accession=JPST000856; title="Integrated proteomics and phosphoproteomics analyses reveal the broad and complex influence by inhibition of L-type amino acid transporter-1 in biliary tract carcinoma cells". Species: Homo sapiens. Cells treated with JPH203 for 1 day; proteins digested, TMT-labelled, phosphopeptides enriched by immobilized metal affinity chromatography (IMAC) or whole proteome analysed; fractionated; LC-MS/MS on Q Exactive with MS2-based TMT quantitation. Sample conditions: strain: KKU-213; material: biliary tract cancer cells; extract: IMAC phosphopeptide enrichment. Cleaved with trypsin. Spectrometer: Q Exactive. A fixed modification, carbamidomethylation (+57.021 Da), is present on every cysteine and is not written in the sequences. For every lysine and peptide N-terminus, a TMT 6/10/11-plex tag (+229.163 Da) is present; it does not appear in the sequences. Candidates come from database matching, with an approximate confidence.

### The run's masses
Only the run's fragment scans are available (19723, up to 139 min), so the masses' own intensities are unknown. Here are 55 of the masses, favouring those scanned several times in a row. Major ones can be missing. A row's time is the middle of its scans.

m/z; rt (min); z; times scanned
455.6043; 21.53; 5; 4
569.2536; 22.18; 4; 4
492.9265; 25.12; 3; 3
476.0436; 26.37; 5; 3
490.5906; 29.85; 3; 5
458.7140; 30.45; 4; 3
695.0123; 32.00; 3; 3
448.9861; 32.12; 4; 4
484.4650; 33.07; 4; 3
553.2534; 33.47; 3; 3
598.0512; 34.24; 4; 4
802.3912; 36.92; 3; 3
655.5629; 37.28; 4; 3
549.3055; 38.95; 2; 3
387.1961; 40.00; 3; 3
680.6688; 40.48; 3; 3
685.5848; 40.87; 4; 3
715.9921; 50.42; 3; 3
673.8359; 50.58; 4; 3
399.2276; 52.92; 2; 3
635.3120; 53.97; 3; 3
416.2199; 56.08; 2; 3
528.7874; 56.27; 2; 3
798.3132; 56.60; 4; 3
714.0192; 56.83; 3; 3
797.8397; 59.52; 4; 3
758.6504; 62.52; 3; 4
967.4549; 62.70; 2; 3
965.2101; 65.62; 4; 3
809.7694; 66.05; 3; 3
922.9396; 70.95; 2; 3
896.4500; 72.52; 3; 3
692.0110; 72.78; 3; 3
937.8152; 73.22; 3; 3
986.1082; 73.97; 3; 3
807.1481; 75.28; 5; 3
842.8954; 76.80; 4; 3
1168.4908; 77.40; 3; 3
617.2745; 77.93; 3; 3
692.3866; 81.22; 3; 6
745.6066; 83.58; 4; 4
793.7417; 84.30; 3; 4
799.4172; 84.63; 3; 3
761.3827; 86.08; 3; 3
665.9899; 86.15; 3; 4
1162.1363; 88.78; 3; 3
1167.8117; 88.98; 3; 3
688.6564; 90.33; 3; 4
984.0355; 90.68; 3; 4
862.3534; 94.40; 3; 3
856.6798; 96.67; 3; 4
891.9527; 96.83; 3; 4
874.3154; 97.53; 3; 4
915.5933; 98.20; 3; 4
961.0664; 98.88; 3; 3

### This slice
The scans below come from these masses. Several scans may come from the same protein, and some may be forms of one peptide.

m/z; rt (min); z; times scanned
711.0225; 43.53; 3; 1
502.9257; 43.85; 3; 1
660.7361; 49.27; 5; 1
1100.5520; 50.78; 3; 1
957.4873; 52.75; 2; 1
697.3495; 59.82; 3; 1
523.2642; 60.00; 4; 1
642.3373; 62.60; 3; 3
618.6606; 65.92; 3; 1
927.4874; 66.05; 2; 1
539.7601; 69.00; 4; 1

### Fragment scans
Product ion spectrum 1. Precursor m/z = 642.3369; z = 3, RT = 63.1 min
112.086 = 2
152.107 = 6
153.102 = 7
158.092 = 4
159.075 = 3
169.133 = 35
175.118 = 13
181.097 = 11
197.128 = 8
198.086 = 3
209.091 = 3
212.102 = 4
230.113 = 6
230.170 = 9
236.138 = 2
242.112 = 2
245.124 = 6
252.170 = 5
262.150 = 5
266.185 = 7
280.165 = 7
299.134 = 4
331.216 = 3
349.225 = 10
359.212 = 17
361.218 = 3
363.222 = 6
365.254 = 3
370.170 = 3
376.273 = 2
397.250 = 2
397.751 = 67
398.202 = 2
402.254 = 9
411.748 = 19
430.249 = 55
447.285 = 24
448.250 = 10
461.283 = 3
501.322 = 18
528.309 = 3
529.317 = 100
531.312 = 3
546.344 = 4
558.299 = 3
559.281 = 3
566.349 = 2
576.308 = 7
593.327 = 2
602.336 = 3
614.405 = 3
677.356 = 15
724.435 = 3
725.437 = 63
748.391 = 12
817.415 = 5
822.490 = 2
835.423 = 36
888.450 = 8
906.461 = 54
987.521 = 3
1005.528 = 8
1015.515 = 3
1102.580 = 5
Assignments: 175.118 -> y1 | 262.150 -> y2 | 361.218 -> y3 | 448.250 -> y4 | 576.308 -> y5 | 677.356 -> y6 | 748.391 -> y7 | 835.423 -> y8 | 906.461 -> y9 | 1005.528 -> y10 | 1102.580 -> y11 | 359.212 -> b1 | 430.249 -> b2 | 529.317 -> b3 | 158.092 -> y1-NH3 | 245.124 -> y2-NH3 | 558.299 -> y5-H2O | 559.281 -> y5-NH3 | 817.415 -> y8-H2O | 888.450 -> y9-H2O | 987.521 -> y10-H2O | 725.437 -> b5-H3PO4 | 822.490 -> b6-H3PO4 | 331.216 -> a1 | 402.254 -> a2 | 501.322 -> a3 | 159.075 -> AS internal | 169.133 -> PV-CO internal | 197.128 -> PV internal | 212.102 -> TQ-H2O internal | 230.113 -> TQ internal | 112.086 -> R-NH3 immonium | 230.170 -> cleaved tag
Interpretation: EAVIT(+79.97)PVASATQSVSR (0.99)
From: Retinoblastoma-like protein 1 (RBL1, P28749)

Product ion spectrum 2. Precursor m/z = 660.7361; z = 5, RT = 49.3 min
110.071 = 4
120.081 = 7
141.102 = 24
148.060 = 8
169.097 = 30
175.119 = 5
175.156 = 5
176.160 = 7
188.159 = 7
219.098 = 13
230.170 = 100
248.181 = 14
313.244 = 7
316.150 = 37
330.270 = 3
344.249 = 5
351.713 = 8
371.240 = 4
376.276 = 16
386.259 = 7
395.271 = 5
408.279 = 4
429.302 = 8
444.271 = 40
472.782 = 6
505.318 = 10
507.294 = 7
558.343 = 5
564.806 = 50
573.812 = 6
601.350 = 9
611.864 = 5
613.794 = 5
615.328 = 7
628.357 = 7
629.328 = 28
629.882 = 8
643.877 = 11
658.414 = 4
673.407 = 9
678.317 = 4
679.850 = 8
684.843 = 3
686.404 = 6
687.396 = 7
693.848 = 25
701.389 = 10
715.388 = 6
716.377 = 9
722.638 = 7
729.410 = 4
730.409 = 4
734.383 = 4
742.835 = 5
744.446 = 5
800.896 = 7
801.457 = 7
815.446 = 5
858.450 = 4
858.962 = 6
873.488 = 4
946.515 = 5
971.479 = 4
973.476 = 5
Assignments: 148.060 -> y1 | 219.098 -> y2 | 316.150 -> y3 | 673.407 -> y4 | 744.446 -> y5 | 873.488 -> y6 | 858.962 -> y13^2+ | 444.271 -> b5^2+ | 472.782 -> b6^2+ | 613.794 -> b8^2+ | 678.317 -> b9^2+ | 742.835 -> b10^2+ | 507.294 -> b7-H3PO4^2+ | 564.806 -> b8-H3PO4^2+ | 629.328 -> b9-H3PO4^2+ | 693.848 -> b10-H3PO4^2+ | 800.896 -> b12-H3PO4^2+ | 558.343 -> EAK internal | 601.350 -> DGKA internal | 230.170 -> cleaved tag
Interpretation: KGAGDGS(+79.97)DEEVDGKADGAEAKPAE (0.99)
From: Myosin-9 (MYH9, P35579)

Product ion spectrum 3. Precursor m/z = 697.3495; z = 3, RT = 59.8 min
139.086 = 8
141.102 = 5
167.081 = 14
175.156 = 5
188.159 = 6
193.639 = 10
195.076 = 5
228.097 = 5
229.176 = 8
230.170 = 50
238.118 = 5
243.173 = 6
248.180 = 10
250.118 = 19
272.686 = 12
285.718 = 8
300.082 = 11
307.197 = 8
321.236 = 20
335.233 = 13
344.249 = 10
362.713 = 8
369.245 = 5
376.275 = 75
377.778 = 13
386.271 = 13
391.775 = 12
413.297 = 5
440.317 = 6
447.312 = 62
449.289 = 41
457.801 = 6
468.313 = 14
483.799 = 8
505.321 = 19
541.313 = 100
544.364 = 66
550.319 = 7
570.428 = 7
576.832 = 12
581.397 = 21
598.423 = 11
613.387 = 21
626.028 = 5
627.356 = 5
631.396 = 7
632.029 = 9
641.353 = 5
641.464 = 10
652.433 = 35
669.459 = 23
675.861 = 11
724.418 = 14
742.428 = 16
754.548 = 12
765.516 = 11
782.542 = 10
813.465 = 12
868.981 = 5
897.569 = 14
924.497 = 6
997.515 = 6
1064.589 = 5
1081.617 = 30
Assignments: 376.275 -> y1 | 447.312 -> y2 | 544.364 -> y3 | 272.686 -> y3^2+ | 386.271 -> b1 | 193.639 -> b1^2+ | 243.173 -> b2^2+ | 598.423 -> b3 | 669.459 -> b4 | 335.233 -> b4^2+ | 782.542 -> b5 | 391.775 -> b5^2+ | 897.569 -> b6 | 449.289 -> b6^2+ | 613.387 -> y4-H3PO4 | 307.197 -> y4-H3PO4^2+ | 742.428 -> y5-H3PO4 | 813.465 -> y6-H3PO4 | 468.313 -> b2-NH3 | 581.397 -> b3-NH3 | 652.433 -> b4-NH3 | 765.516 -> b5-NH3 | 483.799 -> b7-H3PO4^2+ | 1081.617 -> b8-H3PO4 | 541.313 -> b8-H3PO4^2+ | 576.832 -> b9-H3PO4^2+ | 641.353 -> b10-H3PO4^2+ | 570.428 -> a3 | 641.464 -> a4 | 754.548 -> a5 | 230.170 -> cleaved tag
Interpretation: RVIAIDS(+79.97)DAES(+79.97)PAK (0.99)
From: Retinoblastoma-like protein 1 (RBL1, P28749)

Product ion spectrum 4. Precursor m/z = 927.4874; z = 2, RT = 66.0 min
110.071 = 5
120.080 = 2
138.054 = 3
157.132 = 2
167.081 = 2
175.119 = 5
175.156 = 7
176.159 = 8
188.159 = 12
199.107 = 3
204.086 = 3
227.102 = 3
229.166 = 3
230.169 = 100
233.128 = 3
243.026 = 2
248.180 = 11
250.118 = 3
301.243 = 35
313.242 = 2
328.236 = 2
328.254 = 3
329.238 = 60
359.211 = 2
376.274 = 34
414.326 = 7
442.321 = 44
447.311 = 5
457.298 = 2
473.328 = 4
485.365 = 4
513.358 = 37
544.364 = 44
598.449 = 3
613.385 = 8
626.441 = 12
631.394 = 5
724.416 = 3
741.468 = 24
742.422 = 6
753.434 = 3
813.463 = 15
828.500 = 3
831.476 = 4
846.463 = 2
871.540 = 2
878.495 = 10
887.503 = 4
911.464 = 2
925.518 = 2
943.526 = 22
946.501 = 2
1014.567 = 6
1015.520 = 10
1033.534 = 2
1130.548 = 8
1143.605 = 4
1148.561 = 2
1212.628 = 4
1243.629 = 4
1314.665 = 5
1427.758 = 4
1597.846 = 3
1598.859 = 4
Relative to scan 3, this peptide measures about 236.07 Da lighter. The peaks in common include that scan's y1, y2 and y3.
Assignments: 376.274 -> y1 | 447.311 -> y2 | 544.364 -> y3 | 329.238 -> b1 | 442.321 -> b2 | 513.358 -> b3 | 626.441 -> b4 | 741.468 -> b5 | 828.500 -> b6 | 943.526 -> b7 | 1014.567 -> b8 | 1143.605 -> b9 | 613.385 -> y4-H3PO4 | 742.422 -> y5-H3PO4 | 813.463 -> y6-H3PO4 | 1015.520 -> y8-H3PO4 | 1130.548 -> y9-H3PO4 | 1243.629 -> y10-H3PO4 | 1314.665 -> y11-H3PO4 | 1427.758 -> y12-H3PO4 | 925.518 -> b7-H2O | 1212.628 -> b10-H3PO4 | 301.243 -> a1 | 414.326 -> a2 | 485.365 -> a3 | 598.449 -> a4 | 878.495 -> p-H3PO4^2+ | 230.169 -> cleaved tag
Interpretation: VIAIDSDAES(+79.97)PAK (0.99)
From: Retinoblastoma-like protein 1 (RBL1, P28749)

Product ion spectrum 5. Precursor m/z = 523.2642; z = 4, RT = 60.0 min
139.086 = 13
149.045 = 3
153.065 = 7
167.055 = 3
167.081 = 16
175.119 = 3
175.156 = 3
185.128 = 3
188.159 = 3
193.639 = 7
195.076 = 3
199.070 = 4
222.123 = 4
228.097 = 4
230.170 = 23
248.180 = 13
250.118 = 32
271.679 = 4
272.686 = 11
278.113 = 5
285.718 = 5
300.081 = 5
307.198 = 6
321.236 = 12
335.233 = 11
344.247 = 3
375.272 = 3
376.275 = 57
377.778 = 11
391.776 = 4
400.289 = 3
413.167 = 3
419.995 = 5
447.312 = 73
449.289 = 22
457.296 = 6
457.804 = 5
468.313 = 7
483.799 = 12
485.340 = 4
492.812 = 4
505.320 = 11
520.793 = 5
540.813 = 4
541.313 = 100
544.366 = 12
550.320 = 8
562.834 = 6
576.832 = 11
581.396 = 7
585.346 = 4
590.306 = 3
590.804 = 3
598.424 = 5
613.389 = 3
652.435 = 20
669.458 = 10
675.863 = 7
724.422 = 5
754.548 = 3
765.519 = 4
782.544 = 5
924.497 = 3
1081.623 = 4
The same neutral mass as scan 3, in a different charge state and at about the same time. Shared peaks include that scan's b4^2+, b5, b5^2+, b6^2+, y1, y2, y3 and y3^2+.
Assignments: 376.275 -> y1 | 447.312 -> y2 | 544.366 -> y3 | 272.686 -> y3^2+ | 193.639 -> b1^2+ | 485.340 -> b2 | 598.424 -> b3 | 669.458 -> b4 | 335.233 -> b4^2+ | 782.544 -> b5 | 391.776 -> b5^2+ | 449.289 -> b6^2+ | 590.306 -> b8^2+ | 613.389 -> y4-H3PO4 | 307.198 -> y4-H3PO4^2+ | 468.313 -> b2-NH3 | 581.396 -> b3-NH3 | 652.435 -> b4-NH3 | 765.519 -> b5-NH3 | 483.799 -> b7-H3PO4^2+ | 1081.623 -> b8-H3PO4 | 541.313 -> b8-H3PO4^2+ | 576.832 -> b9-H3PO4^2+ | 754.548 -> a5 | 185.128 -> IA internal | 230.170 -> cleaved tag | 590.804 -> b8^2+ 13C
Interpretation: RVIAIDS(+79.97)DAES(+79.97)PAK (0.99)
From: Retinoblastoma-like protein 1 (RBL1, P28749)

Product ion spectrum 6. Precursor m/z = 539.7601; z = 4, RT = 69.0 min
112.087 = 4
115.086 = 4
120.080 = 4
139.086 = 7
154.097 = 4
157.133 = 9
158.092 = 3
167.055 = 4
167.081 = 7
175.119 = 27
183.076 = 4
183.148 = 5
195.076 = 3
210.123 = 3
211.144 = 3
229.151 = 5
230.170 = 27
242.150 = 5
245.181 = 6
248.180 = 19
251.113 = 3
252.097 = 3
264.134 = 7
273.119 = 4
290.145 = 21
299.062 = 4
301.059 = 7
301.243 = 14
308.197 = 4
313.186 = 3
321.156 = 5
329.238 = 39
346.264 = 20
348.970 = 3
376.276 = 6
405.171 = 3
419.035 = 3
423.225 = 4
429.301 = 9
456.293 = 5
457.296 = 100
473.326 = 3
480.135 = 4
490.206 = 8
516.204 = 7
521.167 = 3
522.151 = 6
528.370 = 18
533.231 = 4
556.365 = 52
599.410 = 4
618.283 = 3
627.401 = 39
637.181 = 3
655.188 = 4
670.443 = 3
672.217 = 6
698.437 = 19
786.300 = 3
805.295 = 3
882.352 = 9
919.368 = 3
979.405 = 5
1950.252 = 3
Assignments: nothing assigned
Interpretation: no peptide assigned

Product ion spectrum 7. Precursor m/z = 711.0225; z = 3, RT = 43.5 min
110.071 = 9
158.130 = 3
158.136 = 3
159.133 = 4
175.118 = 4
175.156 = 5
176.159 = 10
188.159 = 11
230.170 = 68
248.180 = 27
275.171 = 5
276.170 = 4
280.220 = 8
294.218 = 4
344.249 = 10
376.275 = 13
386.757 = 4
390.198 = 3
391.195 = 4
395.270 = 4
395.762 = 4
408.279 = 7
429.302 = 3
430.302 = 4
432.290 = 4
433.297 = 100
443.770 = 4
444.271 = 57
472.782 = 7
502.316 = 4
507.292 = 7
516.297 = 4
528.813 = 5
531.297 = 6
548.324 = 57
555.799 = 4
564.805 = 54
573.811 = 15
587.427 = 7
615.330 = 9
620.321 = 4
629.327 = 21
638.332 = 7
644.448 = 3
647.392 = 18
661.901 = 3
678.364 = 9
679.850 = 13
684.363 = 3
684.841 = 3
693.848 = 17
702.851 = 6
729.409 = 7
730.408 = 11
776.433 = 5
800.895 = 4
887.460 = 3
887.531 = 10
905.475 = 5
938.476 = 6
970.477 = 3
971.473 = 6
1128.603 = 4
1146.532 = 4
Assignments: 376.275 -> y1 | 433.297 -> y2 | 548.324 -> y3 | 647.392 -> y4 | 776.433 -> y5 | 905.475 -> y6 | 587.427 -> b1 | 294.218 -> b1^2+ | 644.448 -> b2 | 386.757 -> b4^2+ | 887.531 -> b5 | 444.271 -> b5^2+ | 472.782 -> b6^2+ | 531.297 -> y3-NH3 | 887.460 -> y6-H2O | 507.292 -> b7-H3PO4^2+ | 1128.603 -> b8-H3PO4 | 564.805 -> b8-H3PO4^2+ | 629.327 -> b9-H3PO4^2+ | 693.848 -> b10-H3PO4^2+ | 800.895 -> b12-H3PO4^2+ | 678.364 -> p-H3PO4^3+ | 230.170 -> cleaved tag
Interpretation: KGAGDGS(+79.97)DEEVDGK (0.99)
From: Myosin-9 (MYH9, P35579)

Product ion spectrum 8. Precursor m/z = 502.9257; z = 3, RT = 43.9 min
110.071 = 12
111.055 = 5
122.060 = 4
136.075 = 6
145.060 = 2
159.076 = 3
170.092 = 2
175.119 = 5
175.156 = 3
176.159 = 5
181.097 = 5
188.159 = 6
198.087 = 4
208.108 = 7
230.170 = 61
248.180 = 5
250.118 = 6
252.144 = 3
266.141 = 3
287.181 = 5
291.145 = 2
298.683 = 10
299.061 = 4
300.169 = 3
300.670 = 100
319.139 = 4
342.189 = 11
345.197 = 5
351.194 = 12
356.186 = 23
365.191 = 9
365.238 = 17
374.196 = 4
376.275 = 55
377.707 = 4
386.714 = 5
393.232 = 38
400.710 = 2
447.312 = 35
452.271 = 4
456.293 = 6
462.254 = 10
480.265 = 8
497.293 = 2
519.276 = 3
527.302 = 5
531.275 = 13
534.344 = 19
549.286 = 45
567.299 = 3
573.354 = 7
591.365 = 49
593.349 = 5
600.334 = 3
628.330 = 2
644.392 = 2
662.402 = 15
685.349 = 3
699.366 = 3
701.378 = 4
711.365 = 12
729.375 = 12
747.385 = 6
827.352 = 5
Assignments: 376.275 -> y1 | 447.312 -> y2 | 534.344 -> y3 | 591.365 -> y4 | 662.402 -> y5 | 393.232 -> b1 | 480.265 -> b2 | 573.354 -> y4-H2O | 287.181 -> y4-H2O^2+ | 644.392 -> y5-H2O | 462.254 -> b2-H2O | 549.286 -> b3-H3PO4 | 747.385 -> b5-H3PO4 | 827.352 -> b5-H2O | 365.238 -> a1 | 452.271 -> a2 | 145.060 -> GS internal | 159.076 -> SA internal | 136.075 -> Y immonium | 230.170 -> cleaved tag
Interpretation: YSS(+79.97)PTAGSAK (0.95); YSSPT(+79.97)AGSAK (0.05)
Same sequence; the site is what is uncertain.
From: Retinoblastoma-like protein 1 (RBL1, P28749)

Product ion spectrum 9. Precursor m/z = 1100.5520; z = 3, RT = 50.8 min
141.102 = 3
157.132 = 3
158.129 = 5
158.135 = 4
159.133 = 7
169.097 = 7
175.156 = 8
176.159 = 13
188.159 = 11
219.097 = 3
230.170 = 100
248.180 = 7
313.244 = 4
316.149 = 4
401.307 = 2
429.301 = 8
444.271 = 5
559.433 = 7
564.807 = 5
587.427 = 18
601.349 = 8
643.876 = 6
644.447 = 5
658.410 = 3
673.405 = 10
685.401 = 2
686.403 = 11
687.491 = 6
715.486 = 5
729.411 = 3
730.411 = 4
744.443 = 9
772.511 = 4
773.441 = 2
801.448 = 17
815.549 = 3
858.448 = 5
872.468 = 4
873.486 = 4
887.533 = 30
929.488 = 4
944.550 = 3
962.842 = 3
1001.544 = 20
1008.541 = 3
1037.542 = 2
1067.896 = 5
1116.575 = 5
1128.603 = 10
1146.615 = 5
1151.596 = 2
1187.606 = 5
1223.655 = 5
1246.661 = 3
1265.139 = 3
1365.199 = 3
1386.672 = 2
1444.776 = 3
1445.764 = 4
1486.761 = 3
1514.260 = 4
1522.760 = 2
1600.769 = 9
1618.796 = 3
Same neutral mass as scan 2, in a different charge state, but 2 min later. Recurring here: that scan's b5^2+, y2, y3, y4, y5 and y6.
Assignments: 219.097 -> y2 | 316.149 -> y3 | 673.405 -> y4 | 744.443 -> y5 | 873.486 -> y6 | 1001.544 -> y8 | 1116.575 -> y9 | 1187.606 -> y10 | 801.448 -> y12^2+ | 1037.542 -> y16^2+ | 587.427 -> b1 | 644.447 -> b2 | 715.486 -> b3 | 772.511 -> b4 | 887.533 -> b5 | 444.271 -> b5^2+ | 944.550 -> b6 | 1128.603 -> b8-H3PO4 | 564.807 -> b8-H3PO4^2+ | 1600.769 -> b12-H3PO4 | 1265.139 -> b20-H3PO4^2+ | 559.433 -> a1 | 687.491 -> a3 | 1067.896 -> p-H3PO4^3+ | 141.102 -> PA-CO internal | 169.097 -> PA internal | 401.307 -> KA-CO internal | 429.301 -> KA internal | 601.349 -> DGKA internal | 230.170 -> cleaved tag
Interpretation: KGAGDGS(+79.97)DEEVDGKADGAEAKPAE (0.99)
From: Myosin-9 (MYH9, P35579)

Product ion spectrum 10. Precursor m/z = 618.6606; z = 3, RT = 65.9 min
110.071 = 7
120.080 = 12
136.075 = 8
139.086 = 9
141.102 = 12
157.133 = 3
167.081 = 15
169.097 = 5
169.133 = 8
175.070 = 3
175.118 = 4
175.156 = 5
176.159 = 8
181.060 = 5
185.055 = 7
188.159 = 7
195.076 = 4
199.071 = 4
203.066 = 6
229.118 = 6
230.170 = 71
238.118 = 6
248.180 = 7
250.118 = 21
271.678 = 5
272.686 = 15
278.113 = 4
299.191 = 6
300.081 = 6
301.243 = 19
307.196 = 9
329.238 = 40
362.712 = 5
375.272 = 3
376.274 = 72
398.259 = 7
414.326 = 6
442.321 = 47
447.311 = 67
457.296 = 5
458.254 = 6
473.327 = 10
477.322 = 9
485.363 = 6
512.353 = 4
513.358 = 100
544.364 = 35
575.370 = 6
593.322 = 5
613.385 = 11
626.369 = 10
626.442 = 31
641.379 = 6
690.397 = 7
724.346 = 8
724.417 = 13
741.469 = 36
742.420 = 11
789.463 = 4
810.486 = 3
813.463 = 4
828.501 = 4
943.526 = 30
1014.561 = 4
Same neutral mass as scan 4, at another charge and at about the same time. Shared peaks include that scan's b4, b5, b6, b7, b8, y1, y2 and y3.
Assignments: 376.274 -> y1 | 447.311 -> y2 | 544.364 -> y3 | 272.686 -> y3^2+ | 329.238 -> b1 | 442.321 -> b2 | 513.358 -> b3 | 626.442 -> b4 | 741.469 -> b5 | 828.501 -> b6 | 943.526 -> b7 | 1014.561 -> b8 | 613.385 -> y4-H3PO4 | 307.196 -> y4-H3PO4^2+ | 742.420 -> y5-H3PO4 | 813.463 -> y6-H3PO4 | 810.486 -> b6-H2O | 301.243 -> a1 | 414.326 -> a2 | 485.363 -> a3 | 141.102 -> PA-CO internal | 169.097 -> PA internal | 175.070 -> DS-CO internal | 185.055 -> DS-H2O internal | 203.066 -> DS internal | 229.118 -> ID internal | 230.170 -> cleaved tag
Interpretation: VIAIDSDAES(+79.97)PAK (0.99)
From: Retinoblastoma-like protein 1 (RBL1, P28749)

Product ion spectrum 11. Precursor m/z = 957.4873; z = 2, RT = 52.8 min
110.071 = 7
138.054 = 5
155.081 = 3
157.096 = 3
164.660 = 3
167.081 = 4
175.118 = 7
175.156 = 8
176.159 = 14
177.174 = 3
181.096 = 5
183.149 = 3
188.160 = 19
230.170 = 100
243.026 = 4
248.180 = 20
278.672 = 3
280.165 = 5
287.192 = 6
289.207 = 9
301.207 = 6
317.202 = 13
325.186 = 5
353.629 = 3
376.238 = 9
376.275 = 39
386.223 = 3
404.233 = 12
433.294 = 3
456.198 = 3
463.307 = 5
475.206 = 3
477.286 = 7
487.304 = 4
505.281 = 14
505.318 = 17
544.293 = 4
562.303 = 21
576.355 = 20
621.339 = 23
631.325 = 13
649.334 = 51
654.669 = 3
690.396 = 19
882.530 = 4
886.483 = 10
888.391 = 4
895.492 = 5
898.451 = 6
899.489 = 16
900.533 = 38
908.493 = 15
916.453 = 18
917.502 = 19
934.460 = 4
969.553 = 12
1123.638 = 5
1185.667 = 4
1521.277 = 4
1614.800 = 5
Assignments: 376.275 -> y1 | 505.318 -> y2 | 576.355 -> y3 | 690.396 -> y4 | 900.533 -> y6 | 317.202 -> b1 | 404.233 -> b2 | 505.281 -> b3 | 562.303 -> b4 | 649.334 -> b5 | 487.304 -> y2-H2O | 882.530 -> y6-H2O | 969.553 -> y7-H3PO4 | 386.223 -> b2-H2O | 544.293 -> b4-H2O | 631.325 -> b5-H2O | 916.453 -> b8-H3PO4 | 289.207 -> a1 | 376.238 -> a2 | 477.286 -> a3 | 621.339 -> a5 | 908.493 -> p-H3PO4^2+ | 325.186 -> PLN internal | 230.170 -> cleaved tag
Interpretation: SSTGSPTS(+79.97)PLNAEK (0.95)
From: Myosin light chain kinase, smooth muscle (MYLK, Q15746)

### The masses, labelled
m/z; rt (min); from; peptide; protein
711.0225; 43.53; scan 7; KGAGDGS(+79.97)DEEVDGK; MYH9
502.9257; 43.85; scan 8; YSS(+79.97)PTAGSAK (site uncertain); RBL1
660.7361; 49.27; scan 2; KGAGDGS(+79.97)DEEVDGKADGAEAKPAE; MYH9
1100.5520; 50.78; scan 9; KGAGDGS(+79.97)DEEVDGKADGAEAKPAE; MYH9
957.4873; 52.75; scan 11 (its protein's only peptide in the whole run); SSTGSPTS(+79.97)PLNAEK; MYLK (rests on one peptide)
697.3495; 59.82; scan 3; RVIAIDS(+79.97)DAES(+79.97)PAK; RBL1
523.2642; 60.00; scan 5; RVIAIDS(+79.97)DAES(+79.97)PAK; RBL1
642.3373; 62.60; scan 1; EAVIT(+79.97)PVASATQSVSR; RBL1
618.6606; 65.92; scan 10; VIAIDSDAES(+79.97)PAK; RBL1
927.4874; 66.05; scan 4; VIAIDSDAES(+79.97)PAK; RBL1
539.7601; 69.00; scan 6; unassigned; -

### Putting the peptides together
- Scans 1, 3, 4, 5, 8 and 10: 4 peptides of Retinoblastoma-like protein 1 (RBL1, P28749). These scans cover residues 381-396, 648-657 and 1031-1044 of its 1068 residues.
- Scans 2, 7 and 9: 2 peptides of Myosin-9 (MYH9, P35579). These scans cover residues 1937-1960 of its 1960 residues.